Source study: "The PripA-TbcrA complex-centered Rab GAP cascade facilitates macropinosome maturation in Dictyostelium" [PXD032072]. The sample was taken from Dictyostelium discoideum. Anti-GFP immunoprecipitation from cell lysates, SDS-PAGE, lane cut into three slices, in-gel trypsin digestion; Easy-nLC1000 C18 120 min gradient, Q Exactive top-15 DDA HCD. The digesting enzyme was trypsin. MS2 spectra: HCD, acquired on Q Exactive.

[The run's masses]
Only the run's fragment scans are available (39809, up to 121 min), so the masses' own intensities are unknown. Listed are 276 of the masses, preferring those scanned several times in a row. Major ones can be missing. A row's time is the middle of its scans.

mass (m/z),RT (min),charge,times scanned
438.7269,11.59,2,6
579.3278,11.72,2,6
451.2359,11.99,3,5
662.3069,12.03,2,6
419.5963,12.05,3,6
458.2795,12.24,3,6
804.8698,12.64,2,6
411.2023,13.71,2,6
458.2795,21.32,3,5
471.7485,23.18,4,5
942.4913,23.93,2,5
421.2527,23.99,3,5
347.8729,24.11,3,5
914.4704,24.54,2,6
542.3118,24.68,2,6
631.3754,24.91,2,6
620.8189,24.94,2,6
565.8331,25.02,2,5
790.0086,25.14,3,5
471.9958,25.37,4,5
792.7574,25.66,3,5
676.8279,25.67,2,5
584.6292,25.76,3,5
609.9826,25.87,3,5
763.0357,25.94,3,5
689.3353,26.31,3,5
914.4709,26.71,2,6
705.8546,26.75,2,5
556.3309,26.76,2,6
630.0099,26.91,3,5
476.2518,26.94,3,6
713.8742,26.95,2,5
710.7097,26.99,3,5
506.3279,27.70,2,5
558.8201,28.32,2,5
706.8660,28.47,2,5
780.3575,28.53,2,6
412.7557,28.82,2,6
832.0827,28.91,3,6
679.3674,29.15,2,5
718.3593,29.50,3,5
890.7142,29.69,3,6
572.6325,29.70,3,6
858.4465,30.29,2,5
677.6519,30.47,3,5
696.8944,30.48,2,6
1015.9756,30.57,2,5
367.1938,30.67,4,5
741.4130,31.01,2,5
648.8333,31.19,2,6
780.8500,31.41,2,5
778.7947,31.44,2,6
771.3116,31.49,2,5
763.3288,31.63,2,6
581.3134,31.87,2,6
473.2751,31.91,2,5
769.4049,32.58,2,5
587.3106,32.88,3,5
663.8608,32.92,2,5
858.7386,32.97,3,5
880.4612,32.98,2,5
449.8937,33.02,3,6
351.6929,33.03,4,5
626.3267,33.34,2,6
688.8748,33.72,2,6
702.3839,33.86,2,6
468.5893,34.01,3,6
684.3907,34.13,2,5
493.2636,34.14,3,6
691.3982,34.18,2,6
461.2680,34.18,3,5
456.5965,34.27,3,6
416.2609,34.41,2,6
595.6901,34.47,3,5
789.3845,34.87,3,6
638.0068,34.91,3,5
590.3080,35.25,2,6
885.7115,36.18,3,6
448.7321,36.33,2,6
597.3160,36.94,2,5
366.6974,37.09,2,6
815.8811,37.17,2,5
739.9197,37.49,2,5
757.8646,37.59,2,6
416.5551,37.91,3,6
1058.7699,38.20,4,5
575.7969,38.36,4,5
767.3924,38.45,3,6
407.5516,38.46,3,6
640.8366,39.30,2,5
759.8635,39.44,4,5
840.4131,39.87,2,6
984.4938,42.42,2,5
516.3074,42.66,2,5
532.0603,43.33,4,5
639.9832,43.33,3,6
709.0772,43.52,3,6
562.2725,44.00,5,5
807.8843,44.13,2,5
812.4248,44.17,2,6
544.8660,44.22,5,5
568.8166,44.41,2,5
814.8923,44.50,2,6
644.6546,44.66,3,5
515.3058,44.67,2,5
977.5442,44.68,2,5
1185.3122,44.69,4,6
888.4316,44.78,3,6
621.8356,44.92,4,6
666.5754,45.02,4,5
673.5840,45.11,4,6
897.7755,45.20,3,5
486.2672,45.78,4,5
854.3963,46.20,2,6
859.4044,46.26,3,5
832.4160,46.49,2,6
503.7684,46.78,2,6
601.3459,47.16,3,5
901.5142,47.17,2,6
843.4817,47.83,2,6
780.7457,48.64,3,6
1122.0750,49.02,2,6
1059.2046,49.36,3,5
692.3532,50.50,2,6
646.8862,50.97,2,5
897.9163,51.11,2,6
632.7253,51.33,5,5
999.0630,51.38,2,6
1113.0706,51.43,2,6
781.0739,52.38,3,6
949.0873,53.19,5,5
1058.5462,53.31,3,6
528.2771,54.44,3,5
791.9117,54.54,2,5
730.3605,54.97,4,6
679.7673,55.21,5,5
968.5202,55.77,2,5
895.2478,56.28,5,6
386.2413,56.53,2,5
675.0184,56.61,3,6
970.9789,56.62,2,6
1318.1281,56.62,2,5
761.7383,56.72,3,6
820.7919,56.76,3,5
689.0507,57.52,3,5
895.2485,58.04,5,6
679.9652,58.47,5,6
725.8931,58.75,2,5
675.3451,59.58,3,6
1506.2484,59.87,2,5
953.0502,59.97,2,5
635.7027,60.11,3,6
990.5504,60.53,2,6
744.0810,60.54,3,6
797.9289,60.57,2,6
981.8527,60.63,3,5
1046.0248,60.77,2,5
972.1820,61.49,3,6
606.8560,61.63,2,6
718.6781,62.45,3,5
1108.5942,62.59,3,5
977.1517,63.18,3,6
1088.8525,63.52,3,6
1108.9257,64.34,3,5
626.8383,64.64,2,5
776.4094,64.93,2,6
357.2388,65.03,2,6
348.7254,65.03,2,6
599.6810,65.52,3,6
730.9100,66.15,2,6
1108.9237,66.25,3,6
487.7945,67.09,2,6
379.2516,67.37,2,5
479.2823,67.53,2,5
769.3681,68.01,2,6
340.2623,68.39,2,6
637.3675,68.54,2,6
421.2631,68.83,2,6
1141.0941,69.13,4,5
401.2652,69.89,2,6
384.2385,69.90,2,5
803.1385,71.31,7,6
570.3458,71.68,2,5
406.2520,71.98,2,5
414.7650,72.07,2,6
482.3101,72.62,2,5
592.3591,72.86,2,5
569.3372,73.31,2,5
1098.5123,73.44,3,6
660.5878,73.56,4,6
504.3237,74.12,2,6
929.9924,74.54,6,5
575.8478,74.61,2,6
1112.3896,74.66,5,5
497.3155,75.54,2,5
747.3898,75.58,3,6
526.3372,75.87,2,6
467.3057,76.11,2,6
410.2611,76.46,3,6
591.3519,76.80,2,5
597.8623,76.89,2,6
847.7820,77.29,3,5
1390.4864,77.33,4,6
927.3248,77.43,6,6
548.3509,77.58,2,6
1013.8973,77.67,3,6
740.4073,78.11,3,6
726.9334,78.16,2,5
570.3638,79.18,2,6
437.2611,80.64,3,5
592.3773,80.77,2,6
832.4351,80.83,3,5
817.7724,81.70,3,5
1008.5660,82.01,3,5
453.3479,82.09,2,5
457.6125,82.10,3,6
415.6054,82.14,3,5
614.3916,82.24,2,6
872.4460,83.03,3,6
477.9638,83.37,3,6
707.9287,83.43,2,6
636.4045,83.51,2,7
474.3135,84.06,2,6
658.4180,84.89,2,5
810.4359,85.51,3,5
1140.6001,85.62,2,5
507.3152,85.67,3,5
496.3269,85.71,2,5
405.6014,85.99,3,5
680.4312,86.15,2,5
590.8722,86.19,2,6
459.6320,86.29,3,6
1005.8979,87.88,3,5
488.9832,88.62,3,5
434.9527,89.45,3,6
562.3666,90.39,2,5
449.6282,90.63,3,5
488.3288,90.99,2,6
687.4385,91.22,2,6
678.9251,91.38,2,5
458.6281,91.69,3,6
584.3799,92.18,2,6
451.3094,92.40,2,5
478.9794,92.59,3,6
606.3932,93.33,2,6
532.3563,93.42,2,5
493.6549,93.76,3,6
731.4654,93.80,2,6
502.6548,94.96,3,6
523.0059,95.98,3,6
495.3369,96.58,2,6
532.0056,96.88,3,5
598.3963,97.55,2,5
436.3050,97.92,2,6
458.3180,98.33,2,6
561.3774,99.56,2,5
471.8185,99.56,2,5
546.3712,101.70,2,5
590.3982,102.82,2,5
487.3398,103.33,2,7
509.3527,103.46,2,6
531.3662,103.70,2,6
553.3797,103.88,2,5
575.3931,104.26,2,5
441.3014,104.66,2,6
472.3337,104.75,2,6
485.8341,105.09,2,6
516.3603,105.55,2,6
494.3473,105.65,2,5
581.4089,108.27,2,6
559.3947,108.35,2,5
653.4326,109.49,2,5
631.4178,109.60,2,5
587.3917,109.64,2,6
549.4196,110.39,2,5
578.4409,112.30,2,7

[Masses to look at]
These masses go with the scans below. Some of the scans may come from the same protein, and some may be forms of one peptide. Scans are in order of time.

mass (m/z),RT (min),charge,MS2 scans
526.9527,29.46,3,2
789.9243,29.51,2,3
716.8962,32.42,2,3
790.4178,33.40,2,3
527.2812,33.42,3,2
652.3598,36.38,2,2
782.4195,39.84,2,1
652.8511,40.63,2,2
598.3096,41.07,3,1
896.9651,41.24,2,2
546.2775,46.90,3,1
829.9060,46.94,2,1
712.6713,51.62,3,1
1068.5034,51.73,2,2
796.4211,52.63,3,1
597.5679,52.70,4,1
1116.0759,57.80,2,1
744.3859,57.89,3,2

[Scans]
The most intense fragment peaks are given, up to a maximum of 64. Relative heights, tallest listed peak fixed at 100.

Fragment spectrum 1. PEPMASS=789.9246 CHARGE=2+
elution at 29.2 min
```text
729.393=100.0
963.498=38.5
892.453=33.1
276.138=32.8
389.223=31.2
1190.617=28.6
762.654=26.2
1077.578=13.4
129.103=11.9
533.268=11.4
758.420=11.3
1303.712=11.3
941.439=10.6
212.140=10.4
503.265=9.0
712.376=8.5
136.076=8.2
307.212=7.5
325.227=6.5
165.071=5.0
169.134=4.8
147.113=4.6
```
Identified fragments: 147.11 = y1 +K, 533.27 = y5, 729.39 = y7 +PV, 892.45 = y8 +Y, 963.50 = y9 +A, 1190.62 = y11 +NI, 1303.71 = y12 +L, 276.14 = b2 +M(+15.99)K, 389.22 = b3 +L, 503.27 = b4 +N, 129.10 = y1-H2O, 212.14 = b2-CH4SO, 325.23 = b3-CH4SO, 136.08 = imm Y
Likeliest peptide: M(+15.99)KLNIAYPVNGSQK 99%

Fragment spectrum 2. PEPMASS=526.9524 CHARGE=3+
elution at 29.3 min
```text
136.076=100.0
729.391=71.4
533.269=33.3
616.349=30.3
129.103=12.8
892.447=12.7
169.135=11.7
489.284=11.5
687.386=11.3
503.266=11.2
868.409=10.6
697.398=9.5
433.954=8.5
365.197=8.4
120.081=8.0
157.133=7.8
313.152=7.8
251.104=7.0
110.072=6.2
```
The same neutral mass as scan 1, at another charge and at about the same time. The peaks in common include scan 1's b4, y5, y7 and y8.
Identified fragments: 533.27 = y5, 729.39 = y7 +PV, 365.20 = y7²⁺, 892.45 = y8 +Y, 503.27 = b4, 616.35 = b5 +I, 687.39 = b6 +A, 129.10 = y1-H2O, 136.08 = imm Y
Likeliest peptide: M(+15.99)KLNIAYPVNGSQK 90%

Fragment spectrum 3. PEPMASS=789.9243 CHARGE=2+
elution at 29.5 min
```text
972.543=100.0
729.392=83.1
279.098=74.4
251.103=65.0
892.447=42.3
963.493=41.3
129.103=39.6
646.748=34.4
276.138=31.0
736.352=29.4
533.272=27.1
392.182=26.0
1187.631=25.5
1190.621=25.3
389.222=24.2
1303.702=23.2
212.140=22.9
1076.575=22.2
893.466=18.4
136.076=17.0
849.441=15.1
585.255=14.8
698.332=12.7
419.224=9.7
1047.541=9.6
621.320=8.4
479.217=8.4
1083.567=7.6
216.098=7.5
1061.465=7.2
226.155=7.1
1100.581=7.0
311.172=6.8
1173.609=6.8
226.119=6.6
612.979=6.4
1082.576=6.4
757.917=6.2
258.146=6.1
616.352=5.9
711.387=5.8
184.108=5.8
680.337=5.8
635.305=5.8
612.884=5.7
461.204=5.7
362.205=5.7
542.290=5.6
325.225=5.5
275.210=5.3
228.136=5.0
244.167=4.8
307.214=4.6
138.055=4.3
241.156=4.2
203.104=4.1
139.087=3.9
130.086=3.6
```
The same precursor as scan 1 and at about the same time. The peaks in common include that scan's b2, b3, y5, y7, y8, y9, y11 and y12.
Identified fragments: 362.21 = y3 +SQK, 419.22 = y4 +G, 533.27 = y5 +N, 729.39 = y7 +PV, 892.45 = y8 +Y, 963.49 = y9 +A, 1076.58 = y10 +I, 1190.62 = y11 +N, 1303.70 = y12 +L, 276.14 = b2 +M(+15.99)K, 389.22 = b3 +L, 616.35 = b5 +NI, 129.10 = y1-H2O, 130.09 = y1-NH3, 258.15 = y2-NH3, 711.39 = y7-H2O, 212.14 = b2-CH4SO, 325.23 = b3-CH4SO, 757.92 = p-CH4SO²⁺, 311.17 = internal-PVN, 136.08 = imm Y
Likeliest peptide: M(+15.99)KLNIAYPVNGSQK 99%

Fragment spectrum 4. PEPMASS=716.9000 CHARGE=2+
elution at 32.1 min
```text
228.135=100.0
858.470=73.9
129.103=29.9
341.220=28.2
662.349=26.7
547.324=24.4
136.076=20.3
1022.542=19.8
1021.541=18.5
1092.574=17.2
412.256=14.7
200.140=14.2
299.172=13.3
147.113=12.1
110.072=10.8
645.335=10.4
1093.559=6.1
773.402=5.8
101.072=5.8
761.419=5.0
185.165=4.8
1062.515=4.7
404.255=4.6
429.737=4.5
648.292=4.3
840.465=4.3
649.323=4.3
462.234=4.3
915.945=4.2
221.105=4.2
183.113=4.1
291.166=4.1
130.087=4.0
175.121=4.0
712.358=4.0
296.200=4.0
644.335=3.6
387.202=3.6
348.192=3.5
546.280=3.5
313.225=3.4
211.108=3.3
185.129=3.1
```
Identified fragments: 147.11 = y1 +K, 547.32 = y5, 662.35 = y6 +N(+0.98), 761.42 = y7 +V, 858.47 = y8 +P, 429.74 = y8²⁺, 1021.54 = y9 +Y, 1092.57 = y10 +A, 228.14 = b2 +LN, 341.22 = b3 +I, 412.26 = b4 +A, 129.10 = y1-H2O, 130.09 = y1-NH3, 644.34 = y6-H2O, 840.47 = y8-H2O, 211.11 = b2-NH3, 200.14 = a2, 313.23 = a3, 185.13 = internal-IA, 299.17 = internal-NIA, 348.19 = internal-IAY, 462.23 = internal-NIAY, 101.07 = imm Q, 136.08 = imm Y, 1022.54 = y9 13C
Likeliest peptide: LNIAYPVN(+0.98)GSQKK 98%

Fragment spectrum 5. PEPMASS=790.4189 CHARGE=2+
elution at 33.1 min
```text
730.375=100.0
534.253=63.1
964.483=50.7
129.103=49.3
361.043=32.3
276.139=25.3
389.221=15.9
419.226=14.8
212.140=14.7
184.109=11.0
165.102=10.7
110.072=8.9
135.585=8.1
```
Against scan 1, this peptide measures about 0.99 Da heavier. Shared peaks include scan 1's b2 and b3. Shifted by that mass: scan 1's y5 to 534.25, y7 to 730.38, y9 to 964.48.
Identified fragments: 419.23 = y4, 534.25 = y5 +N(+0.98), 730.38 = y7 +PV, 964.48 = y9 +AY, 276.14 = b2 +M(+15.99)K, 389.22 = b3 +L, 129.10 = y1-H2O, 212.14 = b2-CH4SO
Likeliest peptide: M(+15.99)KLNIAYPVN(+0.98)GSQK 90%

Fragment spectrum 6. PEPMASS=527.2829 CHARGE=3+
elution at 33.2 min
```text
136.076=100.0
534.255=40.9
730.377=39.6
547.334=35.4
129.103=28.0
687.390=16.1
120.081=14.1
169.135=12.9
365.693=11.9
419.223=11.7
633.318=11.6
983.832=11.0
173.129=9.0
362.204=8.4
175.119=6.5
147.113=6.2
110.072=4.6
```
Same neutral mass as scan 5, at another charge and at about the same time. Recurring here: scan 5's y4, y5 and y7.
Identified fragments: 147.11 = y1 +K, 362.20 = y3 +SQ, 419.22 = y4 +G, 534.26 = y5 +N(+0.98), 633.32 = y6 +V, 730.38 = y7 +P, 365.69 = y7²⁺, 687.39 = b6, 129.10 = y1-H2O, 136.08 = imm Y
Likeliest peptide: M(+15.99)KLNIAYPVN(+0.98)GSQK 98%

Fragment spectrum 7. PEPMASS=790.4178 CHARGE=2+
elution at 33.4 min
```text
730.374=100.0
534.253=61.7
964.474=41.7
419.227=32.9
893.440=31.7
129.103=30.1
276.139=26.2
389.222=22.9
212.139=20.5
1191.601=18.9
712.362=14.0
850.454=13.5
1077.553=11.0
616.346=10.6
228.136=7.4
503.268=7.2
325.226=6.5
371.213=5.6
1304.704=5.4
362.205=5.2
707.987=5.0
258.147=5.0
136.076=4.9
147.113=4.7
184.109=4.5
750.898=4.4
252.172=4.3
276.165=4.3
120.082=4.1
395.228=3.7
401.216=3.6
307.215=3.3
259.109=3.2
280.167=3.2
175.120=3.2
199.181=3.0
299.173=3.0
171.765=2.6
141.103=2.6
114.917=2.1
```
Same precursor as scan 5 and at about the same time. Recurring here: that scan's b2, b3, y4, y5, y7 and y9.
Identified fragments: 147.11 = y1 +K, 362.21 = y3 +SQ, 419.23 = y4 +G, 534.25 = y5 +N(+0.98), 730.37 = y7 +PV, 893.44 = y8 +Y, 964.47 = y9 +A, 1077.55 = y10 +I, 1191.60 = y11 +N, 1304.70 = y12 +L, 276.14 = b2 +M(+15.99)K, 389.22 = b3 +L, 503.27 = b4 +N, 616.35 = b5 +I, 850.45 = b7 +AY, 129.10 = y1-H2O, 258.15 = y2-NH3, 401.22 = y4-H2O, 712.36 = y7-H2O, 212.14 = b2-CH4SO, 259.11 = b2-NH3, 325.23 = b3-CH4SO, 371.21 = b3-H2O, 228.14 = internal-LN, 299.17 = internal-NIA, 136.08 = imm Y
Likeliest peptide: M(+15.99)KLNIAYPVN(+0.98)GSQK 99%

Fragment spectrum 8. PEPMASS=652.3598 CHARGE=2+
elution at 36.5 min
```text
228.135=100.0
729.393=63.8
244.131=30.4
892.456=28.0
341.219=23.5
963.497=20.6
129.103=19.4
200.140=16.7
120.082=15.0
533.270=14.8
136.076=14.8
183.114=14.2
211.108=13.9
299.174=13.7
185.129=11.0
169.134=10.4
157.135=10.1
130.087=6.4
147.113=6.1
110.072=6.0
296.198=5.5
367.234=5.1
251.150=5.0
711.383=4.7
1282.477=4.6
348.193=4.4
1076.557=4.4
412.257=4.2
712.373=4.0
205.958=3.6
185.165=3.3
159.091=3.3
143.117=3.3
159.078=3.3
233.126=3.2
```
Relative to scan 4, the neutral mass is about 129.08 Da lighter. Recurring here: that scan's b2, b3, b4 and y1. Moved by the same mass: scan 4's y6 to 533.27 (y5 here), y8 to 729.39 (y7 here), y9 to 892.46 (y8 here), y10 to 963.50 (y9 here).
Identified fragments: 147.11 = y1 +K, 533.27 = y5, 729.39 = y7 +PV, 892.46 = y8 +Y, 963.50 = y9 +A, 228.14 = b2 +LN, 341.22 = b3 +I, 412.26 = b4 +A, 129.10 = y1-H2O, 130.09 = y1-NH3, 711.38 = y7-H2O, 211.11 = b2-NH3, 200.14 = a2, 157.14 = internal-IA-CO, 185.13 = internal-IA, 299.17 = internal-NIA, 348.19 = internal-IAY, 136.08 = imm Y
Likeliest peptide: LNIAYPVNGSQK 99%

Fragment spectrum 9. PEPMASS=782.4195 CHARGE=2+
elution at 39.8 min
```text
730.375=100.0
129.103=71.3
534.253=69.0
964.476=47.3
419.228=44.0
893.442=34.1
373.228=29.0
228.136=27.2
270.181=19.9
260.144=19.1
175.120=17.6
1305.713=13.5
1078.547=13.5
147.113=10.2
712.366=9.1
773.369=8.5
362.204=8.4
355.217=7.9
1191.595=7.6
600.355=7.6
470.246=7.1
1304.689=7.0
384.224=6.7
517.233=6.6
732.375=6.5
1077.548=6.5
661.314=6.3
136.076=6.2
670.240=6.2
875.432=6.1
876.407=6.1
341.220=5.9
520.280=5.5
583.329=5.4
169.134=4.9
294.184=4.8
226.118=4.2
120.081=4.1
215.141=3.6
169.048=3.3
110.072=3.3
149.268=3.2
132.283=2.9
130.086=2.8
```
Compared with scan 7, this peptide measures about 16.00 Da lighter. Shared peaks include that scan's y3, y4, y5, y7, y8, y9, y11 and y12. Shifted by that mass: that scan's b2 to 260.14, b3 to 373.23, b5 to 600.36.
Identified fragments: 147.11 = y1 +K, 362.20 = y3 +SQ, 419.23 = y4 +G, 534.25 = y5 +N(+0.98), 730.38 = y7 +PV, 893.44 = y8 +Y, 964.48 = y9 +A, 1191.60 = y11 +NI, 1304.69 = y12 +L, 260.14 = b2 +MK, 373.23 = b3 +L, 600.36 = b5 +NI, 129.10 = y1-H2O, 130.09 = y1-NH3, 712.37 = y7-H2O, 875.43 = y8-H2O, 876.41 = y8-NH3, 355.22 = b3-H2O, 470.25 = b4-NH3, 583.33 = b5-NH3, 228.14 = internal-LN, 341.22 = internal-LNI, 136.08 = imm Y
Likeliest peptide: MKLNIAYPVN(+0.98)GSQK 99%

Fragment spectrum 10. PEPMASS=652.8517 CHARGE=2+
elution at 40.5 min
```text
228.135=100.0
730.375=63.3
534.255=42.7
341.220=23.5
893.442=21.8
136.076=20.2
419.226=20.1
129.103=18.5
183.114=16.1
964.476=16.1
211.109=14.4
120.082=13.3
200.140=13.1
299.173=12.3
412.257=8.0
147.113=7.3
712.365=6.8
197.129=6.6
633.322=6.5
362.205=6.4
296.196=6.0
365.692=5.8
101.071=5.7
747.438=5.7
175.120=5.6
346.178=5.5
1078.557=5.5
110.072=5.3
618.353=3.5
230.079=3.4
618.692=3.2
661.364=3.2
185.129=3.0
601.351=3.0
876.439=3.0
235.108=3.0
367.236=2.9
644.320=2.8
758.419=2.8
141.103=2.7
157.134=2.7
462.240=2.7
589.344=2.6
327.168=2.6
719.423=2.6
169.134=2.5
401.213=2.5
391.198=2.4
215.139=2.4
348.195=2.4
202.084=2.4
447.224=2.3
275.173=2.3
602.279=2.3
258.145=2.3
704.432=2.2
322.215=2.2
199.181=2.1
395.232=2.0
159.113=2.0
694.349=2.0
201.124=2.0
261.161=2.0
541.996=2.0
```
Against scan 8, this peptide measures about 0.98 Da heavier. Recurring here: scan 8's b2, b3, b4 and y1. Moved by the same mass: that scan's y5 to 534.26, y7 to 730.38, y8 to 893.44, y9 to 964.48.
Identified fragments: 147.11 = y1 +K, 275.17 = y2 +Q, 362.21 = y3 +S, 419.23 = y4 +G, 534.26 = y5 +N(+0.98), 633.32 = y6 +V, 730.38 = y7 +P, 365.69 = y7²⁺, 893.44 = y8 +Y, 447.22 = y8²⁺, 964.48 = y9 +A, 228.14 = b2 +LN, 341.22 = b3 +I, 412.26 = b4 +A, 129.10 = y1-H2O, 258.15 = y2-NH3, 401.21 = y4-H2O, 712.37 = y7-H2O, 211.11 = b2-NH3, 395.23 = b4-NH3, 200.14 = a2, 157.13 = internal-IA-CO, 169.13 = internal-PV-CO, 185.13 = internal-IA, 197.13 = internal-PV, 235.11 = internal-AY, 299.17 = internal-NIA, 348.20 = internal-IAY, 462.24 = internal-NIAY, 101.07 = imm Q, 136.08 = imm Y
Likeliest peptide: LNIAYPVN(+0.98)GSQK 99%

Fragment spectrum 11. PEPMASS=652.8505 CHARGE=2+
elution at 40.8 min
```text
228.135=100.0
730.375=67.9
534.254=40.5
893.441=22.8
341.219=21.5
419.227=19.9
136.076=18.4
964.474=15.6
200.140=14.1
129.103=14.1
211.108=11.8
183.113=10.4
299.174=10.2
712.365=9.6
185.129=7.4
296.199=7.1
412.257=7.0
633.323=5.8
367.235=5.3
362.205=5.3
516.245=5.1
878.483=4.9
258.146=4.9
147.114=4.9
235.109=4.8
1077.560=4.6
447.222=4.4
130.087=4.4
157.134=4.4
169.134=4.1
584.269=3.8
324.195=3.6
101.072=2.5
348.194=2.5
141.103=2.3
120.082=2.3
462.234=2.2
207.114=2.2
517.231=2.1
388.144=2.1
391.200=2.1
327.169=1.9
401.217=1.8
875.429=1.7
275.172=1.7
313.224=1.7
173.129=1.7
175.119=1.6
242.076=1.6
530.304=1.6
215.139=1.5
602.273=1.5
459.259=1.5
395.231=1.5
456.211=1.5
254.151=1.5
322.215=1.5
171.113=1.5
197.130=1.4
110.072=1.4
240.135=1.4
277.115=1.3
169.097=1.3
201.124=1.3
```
Same precursor as scan 10 and at about the same time. The peaks in common include scan 10's y3, y4, y5, y6, y7, y8, y8²⁺ and y9.
Identified fragments: 147.11 = y1 +K, 275.17 = y2 +Q, 362.21 = y3 +S, 419.23 = y4 +G, 534.25 = y5 +N(+0.98), 633.32 = y6 +V, 730.38 = y7 +P, 893.44 = y8 +Y, 447.22 = y8²⁺, 964.47 = y9 +A, 1077.56 = y10 +I, 228.14 = b2 +LN, 341.22 = b3 +I, 412.26 = b4 +A, 129.10 = y1-H2O, 130.09 = y1-NH3, 258.15 = y2-NH3, 401.22 = y4-H2O, 516.25 = y5-H2O, 517.23 = y5-NH3, 712.37 = y7-H2O, 875.43 = y8-H2O, 211.11 = b2-NH3, 324.20 = b3-NH3, 395.23 = b4-NH3, 200.14 = a2, 313.22 = a3, 157.13 = internal-IA-CO, 169.13 = internal-PV-CO, 185.13 = internal-IA, 197.13 = internal-PV, 207.11 = internal-AY-CO, 235.11 = internal-AY, 299.17 = internal-NIA, 348.19 = internal-IAY, 456.21 = internal-PVN(+0.98)GS, 462.23 = internal-NIAY, 584.27 = internal-PVN(+0.98)GSQ, 101.07 = imm Q, 136.08 = imm Y
Likeliest peptide: LNIAYPVN(+0.98)GSQK 99%

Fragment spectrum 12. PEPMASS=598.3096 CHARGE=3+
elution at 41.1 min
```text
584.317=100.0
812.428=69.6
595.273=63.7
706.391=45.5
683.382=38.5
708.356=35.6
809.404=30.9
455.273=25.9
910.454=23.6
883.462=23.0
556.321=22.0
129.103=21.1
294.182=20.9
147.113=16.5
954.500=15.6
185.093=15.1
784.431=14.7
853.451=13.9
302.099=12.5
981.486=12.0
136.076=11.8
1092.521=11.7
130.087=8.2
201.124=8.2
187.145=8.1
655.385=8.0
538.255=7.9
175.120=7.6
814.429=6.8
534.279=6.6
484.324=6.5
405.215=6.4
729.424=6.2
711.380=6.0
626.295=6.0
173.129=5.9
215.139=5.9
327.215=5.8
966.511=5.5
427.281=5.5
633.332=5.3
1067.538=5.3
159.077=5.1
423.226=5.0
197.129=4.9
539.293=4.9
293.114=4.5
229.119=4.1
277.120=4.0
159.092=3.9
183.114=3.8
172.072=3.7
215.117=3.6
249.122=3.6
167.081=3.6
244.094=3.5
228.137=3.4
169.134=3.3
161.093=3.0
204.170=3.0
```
Identified fragments: 147.11 = y1 +K, 294.18 = y2 +F, 423.23 = y3 +E, 538.26 = y4 +D, 595.27 = y5 +G, 708.36 = y6 +L, 809.40 = y7 +T, 910.45 = y8 +T, 981.49 = y9 +A, 327.22 = b3 +RIG, 455.27 = b4 +Q, 228.14 = b4²⁺, 584.32 = b5 +E, 683.38 = b6 +V, 812.43 = b7 +E, 883.46 = b8 +A, 129.10 = y1-H2O, 130.09 = y1-NH3, 405.22 = y3-H2O, 1092.52 = y10-H2O, 966.51 = b9-H2O, 1067.54 = b10-H2O, 534.28 = b10-H2O²⁺, 427.28 = a4, 556.32 = a5, 655.39 = a6, 784.43 = a7, 187.15 = internal-TL-CO, 197.13 = internal-TL-H2O, 201.12 = internal-EV-CO, 215.14 = internal-TL, 229.12 = internal-EV, 249.12 = internal-EF-CO, 277.12 = internal-EF, 302.10 = internal-GDE
Likeliest peptide: RIGQEVEATTLGDEFK 99%

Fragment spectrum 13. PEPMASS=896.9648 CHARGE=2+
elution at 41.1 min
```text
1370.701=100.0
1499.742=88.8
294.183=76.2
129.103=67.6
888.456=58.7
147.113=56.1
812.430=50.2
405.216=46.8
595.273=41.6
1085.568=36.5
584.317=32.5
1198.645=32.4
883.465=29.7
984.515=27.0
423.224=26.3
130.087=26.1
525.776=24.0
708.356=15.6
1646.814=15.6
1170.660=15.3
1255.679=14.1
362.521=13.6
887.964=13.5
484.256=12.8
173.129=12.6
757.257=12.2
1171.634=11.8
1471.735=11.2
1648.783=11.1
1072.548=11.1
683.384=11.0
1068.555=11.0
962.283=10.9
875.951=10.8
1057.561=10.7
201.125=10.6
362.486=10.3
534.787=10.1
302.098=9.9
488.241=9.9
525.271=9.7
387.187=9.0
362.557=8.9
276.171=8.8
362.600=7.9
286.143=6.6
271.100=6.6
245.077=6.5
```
The same neutral mass as scan 12, in a different charge state and at about the same time. The peaks in common include scan 12's b6, b7, b8, y1, y2, y3, y5 and y6.
Identified fragments: 147.11 = y1 +K, 294.18 = y2 +F, 423.22 = y3 +E, 595.27 = y5 +GD, 708.36 = y6 +L, 584.32 = b5, 683.38 = b6 +V, 812.43 = b7 +E, 883.47 = b8 +A, 984.52 = b9 +T, 1085.57 = b10 +T, 1198.65 = b11 +L, 1255.68 = b12 +G, 1370.70 = b13 +D, 1499.74 = b14 +E, 1646.81 = b15 +F, 129.10 = y1-H2O, 130.09 = y1-NH3, 276.17 = y2-H2O, 405.22 = y3-H2O, 1057.56 = a10, 1170.66 = a11, 1471.74 = a14, 887.96 = p-H2O²⁺, 888.46 = p-NH3²⁺, 245.08 = internal-DE, 286.14 = internal-LGD, 302.10 = internal-GDE, 387.19 = internal-TLGD
Likeliest peptide: RIGQEVEATTLGDEFK 99%

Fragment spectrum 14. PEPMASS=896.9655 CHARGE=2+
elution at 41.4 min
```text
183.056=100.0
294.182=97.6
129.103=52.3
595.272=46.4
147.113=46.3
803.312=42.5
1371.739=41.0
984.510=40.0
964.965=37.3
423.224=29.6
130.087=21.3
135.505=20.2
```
Same precursor as scan 13 and at about the same time. Shared peaks include that scan's b9, y1, y2, y3 and y5.
Identified fragments: 147.11 = y1 +K, 294.18 = y2 +F, 423.22 = y3 +E, 595.27 = y5 +GD, 984.51 = b9, 129.10 = y1-H2O, 130.09 = y1-NH3
Likeliest peptide: RIGQEVEATTLGDEFK 90%

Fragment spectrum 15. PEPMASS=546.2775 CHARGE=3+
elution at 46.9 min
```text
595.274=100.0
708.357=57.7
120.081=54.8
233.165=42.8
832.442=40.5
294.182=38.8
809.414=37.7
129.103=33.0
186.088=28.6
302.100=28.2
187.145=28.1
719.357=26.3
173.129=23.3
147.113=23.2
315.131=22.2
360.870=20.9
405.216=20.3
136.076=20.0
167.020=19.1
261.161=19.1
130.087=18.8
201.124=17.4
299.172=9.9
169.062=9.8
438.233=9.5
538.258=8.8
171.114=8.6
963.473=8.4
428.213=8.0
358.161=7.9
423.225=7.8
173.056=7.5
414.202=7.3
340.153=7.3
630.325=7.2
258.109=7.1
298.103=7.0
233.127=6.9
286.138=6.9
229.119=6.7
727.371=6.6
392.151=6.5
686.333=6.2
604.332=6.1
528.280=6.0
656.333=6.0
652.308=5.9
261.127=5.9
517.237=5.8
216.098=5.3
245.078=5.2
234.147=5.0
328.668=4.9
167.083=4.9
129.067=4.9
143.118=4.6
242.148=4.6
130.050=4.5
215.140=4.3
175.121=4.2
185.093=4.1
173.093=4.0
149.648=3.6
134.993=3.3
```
Relative to scan 12, the neutral mass is about 156.10 Da lighter. Shared peaks include that scan's y1, y2, y3, y4, y5, y6 and y7. Shifted by that mass: that scan's b3 to 171.11 (b2 here), b4 to 299.17 (b3 here), b5 to 428.21 (b4 here), b7 to 656.33 (b6 here), b8 to 727.37 (b7 here).
Identified fragments: 147.11 = y1 +K, 294.18 = y2 +F, 423.23 = y3 +E, 538.26 = y4 +D, 595.27 = y5 +G, 708.36 = y6 +L, 809.41 = y7 +T, 171.11 = b2 +IG, 299.17 = b3 +Q, 428.21 = b4 +E, 656.33 = b6 +VE, 727.37 = b7 +A, 129.10 = y1-H2O, 130.09 = y1-NH3, 405.22 = y3-H2O, 963.47 = y9-H2O, 143.12 = a2, 173.06 = internal-GD, 173.09 = internal-AT, 186.09 = internal-GQ, 187.15 = internal-TL-CO, 201.12 = internal-EV-CO, 215.14 = internal-TL, 229.12 = internal-EV, 245.08 = internal-DE, 258.11 = internal-QE, 302.10 = internal-GDE, 315.13 = internal-GQE, 340.15 = internal-EVE-H2O, 358.16 = internal-EVE, 414.20 = internal-GQEV, 120.08 = imm F
Likeliest peptide: IGQEVEATTLGDEFK 99%

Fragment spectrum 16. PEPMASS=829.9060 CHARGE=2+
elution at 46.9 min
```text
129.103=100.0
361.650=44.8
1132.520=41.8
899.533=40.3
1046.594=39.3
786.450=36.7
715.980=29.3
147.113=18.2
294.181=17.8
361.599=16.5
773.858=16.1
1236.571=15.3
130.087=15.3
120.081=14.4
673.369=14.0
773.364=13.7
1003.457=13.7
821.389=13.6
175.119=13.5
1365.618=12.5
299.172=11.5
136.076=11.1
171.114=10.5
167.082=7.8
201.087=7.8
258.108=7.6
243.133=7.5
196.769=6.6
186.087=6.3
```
Against scan 15, the neutral mass is about 21.99 Da heavier. Shared peaks include that scan's b2, b3, y1 and y2.
Identified fragments: 147.11 = y1 +K, 294.18 = y2 +F, 1003.46 = y9, 1132.52 = y10 +E, 773.36 = y14²⁺, 171.11 = b2 +IG, 299.17 = b3 +Q, 1236.57 = b12, 1365.62 = b13 +E, 129.10 = y1-H2O, 130.09 = y1-NH3, 821.39 = p-NH3²⁺, 120.08 = imm F
Likeliest peptide: IGQEVEATTLGDEFK, carrying a sodium ion in place of a proton (+21.982 Da) at an undetermined site 90%

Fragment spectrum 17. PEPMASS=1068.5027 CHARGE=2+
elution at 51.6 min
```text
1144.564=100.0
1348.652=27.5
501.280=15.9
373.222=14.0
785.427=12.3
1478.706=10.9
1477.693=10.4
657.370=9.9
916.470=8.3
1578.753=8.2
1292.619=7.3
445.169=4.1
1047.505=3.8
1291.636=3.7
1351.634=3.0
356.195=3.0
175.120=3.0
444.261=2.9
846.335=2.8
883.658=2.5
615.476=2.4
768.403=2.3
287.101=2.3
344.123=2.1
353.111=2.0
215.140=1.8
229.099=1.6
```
Identified fragments: 175.12 = y1 +R, 373.22 = y3 +PT, 444.26 = y4 +A, 501.28 = y5 +G, 657.37 = y7 +GV, 785.43 = y8 +Q, 916.47 = y9 +M, 1047.51 = y10 +M, 1144.56 = y11 +P, 1291.64 = y12 +F, 1348.65 = y13 +G, 1477.69 = y14 +E, 1578.75 = y15 +T, 215.14 = b2 +IT, 356.20 = y3-NH3, 768.40 = y8-NH3, 229.10 = internal-PM, 287.10 = internal-GND, 344.12 = internal-GGND, 1478.71 = y14 13C
Likeliest peptide: ITGGNDTEGFPMMQGVGAPTR 99%

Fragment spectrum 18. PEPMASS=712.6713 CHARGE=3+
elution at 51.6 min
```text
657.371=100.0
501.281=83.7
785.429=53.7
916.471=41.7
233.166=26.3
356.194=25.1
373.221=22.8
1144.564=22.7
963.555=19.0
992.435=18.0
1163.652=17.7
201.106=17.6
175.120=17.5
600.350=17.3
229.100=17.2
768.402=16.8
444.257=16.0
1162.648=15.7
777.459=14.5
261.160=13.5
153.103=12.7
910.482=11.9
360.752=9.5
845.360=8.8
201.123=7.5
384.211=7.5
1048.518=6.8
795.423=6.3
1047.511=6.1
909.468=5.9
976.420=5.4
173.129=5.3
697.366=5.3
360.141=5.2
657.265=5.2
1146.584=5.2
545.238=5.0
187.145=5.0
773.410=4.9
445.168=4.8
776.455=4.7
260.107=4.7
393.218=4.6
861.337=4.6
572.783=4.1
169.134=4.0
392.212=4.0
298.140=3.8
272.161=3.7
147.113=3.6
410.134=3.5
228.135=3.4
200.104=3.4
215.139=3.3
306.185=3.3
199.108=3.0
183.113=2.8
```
Same neutral mass as scan 17, in a different charge state and at about the same time. Shared peaks include that scan's y3, y4, y5, y7, y8, y9, y10 and y11.
Identified fragments: 175.12 = y1 +R, 373.22 = y3 +PT, 444.26 = y4 +A, 501.28 = y5 +G, 600.35 = y6 +V, 657.37 = y7 +G, 785.43 = y8 +Q, 393.22 = y8²⁺, 916.47 = y9 +M, 1047.51 = y10 +M, 1144.56 = y11 +P, 572.78 = y11²⁺, 215.14 = b2 +IT, 272.16 = b3 +G, 845.36 = b9, 992.44 = b10 +F, 356.19 = y3-NH3, 768.40 = y8-NH3, 384.21 = y8-H2O²⁺, 187.15 = a2, 199.11 = internal-PT, 201.11 = internal-PM-CO, 228.14 = internal-VGA, 229.10 = internal-PM, 260.11 = internal-MQ, 360.14 = internal-PMM, 1048.52 = y10 13C
Likeliest peptide: ITGGNDTEGFPMMQGVGAPTR 99%

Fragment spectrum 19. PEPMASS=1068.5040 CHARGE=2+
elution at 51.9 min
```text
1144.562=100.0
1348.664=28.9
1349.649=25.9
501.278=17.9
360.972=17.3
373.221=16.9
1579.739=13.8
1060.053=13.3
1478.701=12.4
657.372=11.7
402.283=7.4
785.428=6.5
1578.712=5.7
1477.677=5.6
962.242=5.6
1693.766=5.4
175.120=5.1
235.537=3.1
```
Same neutral mass as scan 18, at another charge and at about the same time. The peaks in common include that scan's y1, y3, y5, y7, y8 and y11.
Identified fragments: 175.12 = y1 +R, 373.22 = y3 +PT, 501.28 = y5 +GA, 657.37 = y7 +GV, 785.43 = y8 +Q, 1144.56 = y11 +PMM, 1348.66 = y13 +GF, 1477.68 = y14 +E, 1693.77 = y16 +DT
Likeliest peptide: ITGGNDTEGFPMMQGVGAPTR 99%

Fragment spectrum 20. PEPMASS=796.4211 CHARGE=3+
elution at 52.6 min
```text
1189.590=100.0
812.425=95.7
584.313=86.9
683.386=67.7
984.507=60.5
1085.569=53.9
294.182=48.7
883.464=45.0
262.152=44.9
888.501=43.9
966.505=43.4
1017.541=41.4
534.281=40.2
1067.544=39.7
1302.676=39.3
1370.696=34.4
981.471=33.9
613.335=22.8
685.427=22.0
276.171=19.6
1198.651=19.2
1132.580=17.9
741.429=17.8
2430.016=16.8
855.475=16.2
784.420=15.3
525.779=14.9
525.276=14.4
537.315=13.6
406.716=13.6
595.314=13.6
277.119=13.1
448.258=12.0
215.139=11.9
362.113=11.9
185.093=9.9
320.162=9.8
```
Compared with scan 14, the neutral mass is about 594.33 Da heavier. The peaks in common include that scan's b9 and y2. Moved by the same mass: scan 14's y1 to 741.43 (y6 here), y3 to 1017.54 (y8 here), y5 to 1189.59 (y10 here).
Identified fragments: 294.18 = y2 +FK, 613.34 = y5 +GYV, 741.43 = y6 +K, 888.50 = y7 +F, 1017.54 = y8 +E, 1132.58 = y9 +D, 1189.59 = y10 +G, 1302.68 = y11 +L, 584.31 = b5, 683.39 = b6 +V, 812.43 = b7 +E, 406.72 = b7²⁺, 883.46 = b8 +A, 984.51 = b9 +T, 1085.57 = b10 +T, 1198.65 = b11 +L, 1370.70 = b13 +GD, 276.17 = y2-H2O, 966.51 = b9-H2O, 1067.54 = b10-H2O, 534.28 = b10-H2O²⁺, 855.48 = a8, 215.14 = internal-TL, 277.12 = internal-EF, 320.16 = internal-GYV, 448.26 = internal-KGYV
Likeliest peptide: RIGQEVEATTLGDEFKGYVFK 99%

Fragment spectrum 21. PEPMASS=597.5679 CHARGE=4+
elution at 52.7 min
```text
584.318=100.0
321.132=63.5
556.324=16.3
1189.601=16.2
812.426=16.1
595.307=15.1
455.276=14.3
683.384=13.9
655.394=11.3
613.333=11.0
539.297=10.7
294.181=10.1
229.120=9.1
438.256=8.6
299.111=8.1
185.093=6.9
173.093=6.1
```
The same neutral mass as scan 20, in a different charge state and at about the same time. The peaks in common include that scan's b5, b6, b7, y2, y5 and y10.
Identified fragments: 294.18 = y2 +FK, 556.32 = y4 +YV, 613.33 = y5 +G, 1189.60 = y10, 595.31 = y10²⁺, 455.28 = b4, 584.32 = b5 +E, 683.38 = b6 +V, 812.43 = b7 +E, 539.30 = y4-NH3, 655.39 = a6, 173.09 = internal-AT, 229.12 = internal-EV
Likeliest peptide: RIGQEVEATTLGDEFKGYVFK 90%

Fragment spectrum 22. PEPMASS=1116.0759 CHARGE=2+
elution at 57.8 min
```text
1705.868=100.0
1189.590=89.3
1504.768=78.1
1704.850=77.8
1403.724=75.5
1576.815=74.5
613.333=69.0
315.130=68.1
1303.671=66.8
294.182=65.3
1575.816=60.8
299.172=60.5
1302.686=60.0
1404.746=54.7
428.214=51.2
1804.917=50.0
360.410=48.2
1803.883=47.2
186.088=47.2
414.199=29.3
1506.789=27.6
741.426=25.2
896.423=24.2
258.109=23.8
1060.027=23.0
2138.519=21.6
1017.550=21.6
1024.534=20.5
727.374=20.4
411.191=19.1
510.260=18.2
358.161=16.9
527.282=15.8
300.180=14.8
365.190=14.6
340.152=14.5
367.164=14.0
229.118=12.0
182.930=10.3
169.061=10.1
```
Compared with scan 20, this peptide measures about 156.10 Da lighter. Shared peaks include that scan's y2, y5, y6, y8, y10 and y11. Shifted by that mass: that scan's b5 to 428.21 (b4 here), b6 to 527.28 (b5 here), b8 to 727.37 (b7 here).
Identified fragments: 294.18 = y2 +FK, 613.33 = y5 +GYV, 741.43 = y6 +K, 1017.55 = y8 +EF, 1189.59 = y10 +GD, 1302.69 = y11 +L, 1403.72 = y12 +T, 1504.77 = y13 +T, 1575.82 = y14 +A, 1704.85 = y15 +E, 299.17 = b3 +IGQ, 428.21 = b4 +E, 527.28 = b5 +V, 727.37 = b7 +EA, 411.19 = b4-NH3, 510.26 = b5-NH3, 1024.53 = b10-H2O, 186.09 = internal-GQ, 229.12 = internal-EV, 258.11 = internal-QE, 315.13 = internal-GQE, 340.15 = internal-EVE-H2O, 358.16 = internal-EVE, 414.20 = internal-GQEV, 1576.82 = y14 13C, 1705.87 = y15 13C
Likeliest peptide: IGQEVEATTLGDEFKGYVFK 99%

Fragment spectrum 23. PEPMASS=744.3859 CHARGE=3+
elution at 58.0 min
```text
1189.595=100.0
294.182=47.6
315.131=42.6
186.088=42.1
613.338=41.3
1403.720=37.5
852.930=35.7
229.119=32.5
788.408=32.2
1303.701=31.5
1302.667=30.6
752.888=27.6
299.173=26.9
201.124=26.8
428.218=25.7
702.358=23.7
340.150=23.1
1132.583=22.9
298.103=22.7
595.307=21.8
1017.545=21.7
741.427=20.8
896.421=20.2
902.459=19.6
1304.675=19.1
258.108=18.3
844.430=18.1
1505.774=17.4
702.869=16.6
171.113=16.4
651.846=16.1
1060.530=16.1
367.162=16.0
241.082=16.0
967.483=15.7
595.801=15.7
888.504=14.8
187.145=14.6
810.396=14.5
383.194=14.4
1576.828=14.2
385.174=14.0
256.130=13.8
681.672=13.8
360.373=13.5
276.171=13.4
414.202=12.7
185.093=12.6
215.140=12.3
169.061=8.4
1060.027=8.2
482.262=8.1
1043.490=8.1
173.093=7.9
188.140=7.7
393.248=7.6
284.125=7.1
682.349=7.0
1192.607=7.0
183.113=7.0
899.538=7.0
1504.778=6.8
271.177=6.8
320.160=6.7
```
Same neutral mass as scan 22, at another charge and at about the same time. The peaks in common include that scan's y2, y5, y6, y8, y10, y11, y12 and y13.
Identified fragments: 294.18 = y2 +FK, 393.25 = y3 +V, 613.34 = y5 +GY, 741.43 = y6 +K, 888.50 = y7 +F, 1017.55 = y8 +E, 1132.58 = y9 +D, 1189.60 = y10 +G, 595.31 = y10²⁺, 1302.67 = y11 +L, 651.85 = y11²⁺, 1403.72 = y12 +T, 702.36 = y12²⁺, 1504.78 = y13 +T, 752.89 = y13²⁺, 788.41 = y14²⁺ +A, 852.93 = y15²⁺ +E, 902.46 = y16²⁺ +V, 171.11 = b2 +IG, 299.17 = b3 +Q, 428.22 = b4 +E, 276.17 = y2-H2O, 844.43 = y15-NH3²⁺, 810.40 = b8-H2O, 271.18 = a3, 173.09 = internal-AT, 186.09 = internal-GQ, 187.15 = internal-TL-CO, 201.12 = internal-EV-CO, 215.14 = internal-TL, 229.12 = internal-EV, 258.11 = internal-QE, 315.13 = internal-GQE, 320.16 = internal-GYV, 414.20 = internal-GQEV
Likeliest peptide: IGQEVEATTLGDEFKGYVFK 99%

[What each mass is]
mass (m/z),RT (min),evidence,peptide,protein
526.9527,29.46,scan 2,M(+15.99)KLNIAYPVNGSQK,rps6
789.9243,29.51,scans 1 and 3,M(+15.99)KLNIAYPVNGSQK,rps6
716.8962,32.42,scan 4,LNIAYPVN(+0.98)GSQKK,rps6
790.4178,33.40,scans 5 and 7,M(+15.99)KLNIAYPVN(+0.98)GSQK,rps6
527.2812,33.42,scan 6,M(+15.99)KLNIAYPVN(+0.98)GSQK,rps6
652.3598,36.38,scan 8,LNIAYPVNGSQK,rps6
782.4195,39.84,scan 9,MKLNIAYPVN(+0.98)GSQK,rps6
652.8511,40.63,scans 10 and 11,LNIAYPVN(+0.98)GSQK,rps6
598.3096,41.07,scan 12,RIGQEVEATTLGDEFK,rps6
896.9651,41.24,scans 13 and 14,RIGQEVEATTLGDEFK,rps6
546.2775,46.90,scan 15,IGQEVEATTLGDEFK,rps6
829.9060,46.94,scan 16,IGQEVEATTLGDEFK with a sodium ion in place of a proton (+21.982 Da); the site is not settled,rps6
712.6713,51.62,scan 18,ITGGNDTEGFPMMQGVGAPTR,rps6
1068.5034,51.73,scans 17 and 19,ITGGNDTEGFPMMQGVGAPTR,rps6
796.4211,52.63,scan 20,RIGQEVEATTLGDEFKGYVFK,rps6
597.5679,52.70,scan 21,RIGQEVEATTLGDEFKGYVFK,rps6
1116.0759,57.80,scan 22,IGQEVEATTLGDEFKGYVFK,rps6
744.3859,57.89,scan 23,IGQEVEATTLGDEFKGYVFK,rps6

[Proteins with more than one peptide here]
- Scans 1, 2, 3, 4, 5, 6, 7, 8, 9, 10, 11, 12, 13, 14, 15, 16, 17, 18, 19, 20, 21, 22 and 23: 8 peptides of Small ribosomal subunit protein eS6 (rps6, Q54UU3). These scans cover residues 1-15 and 31-72 of its 236 residues.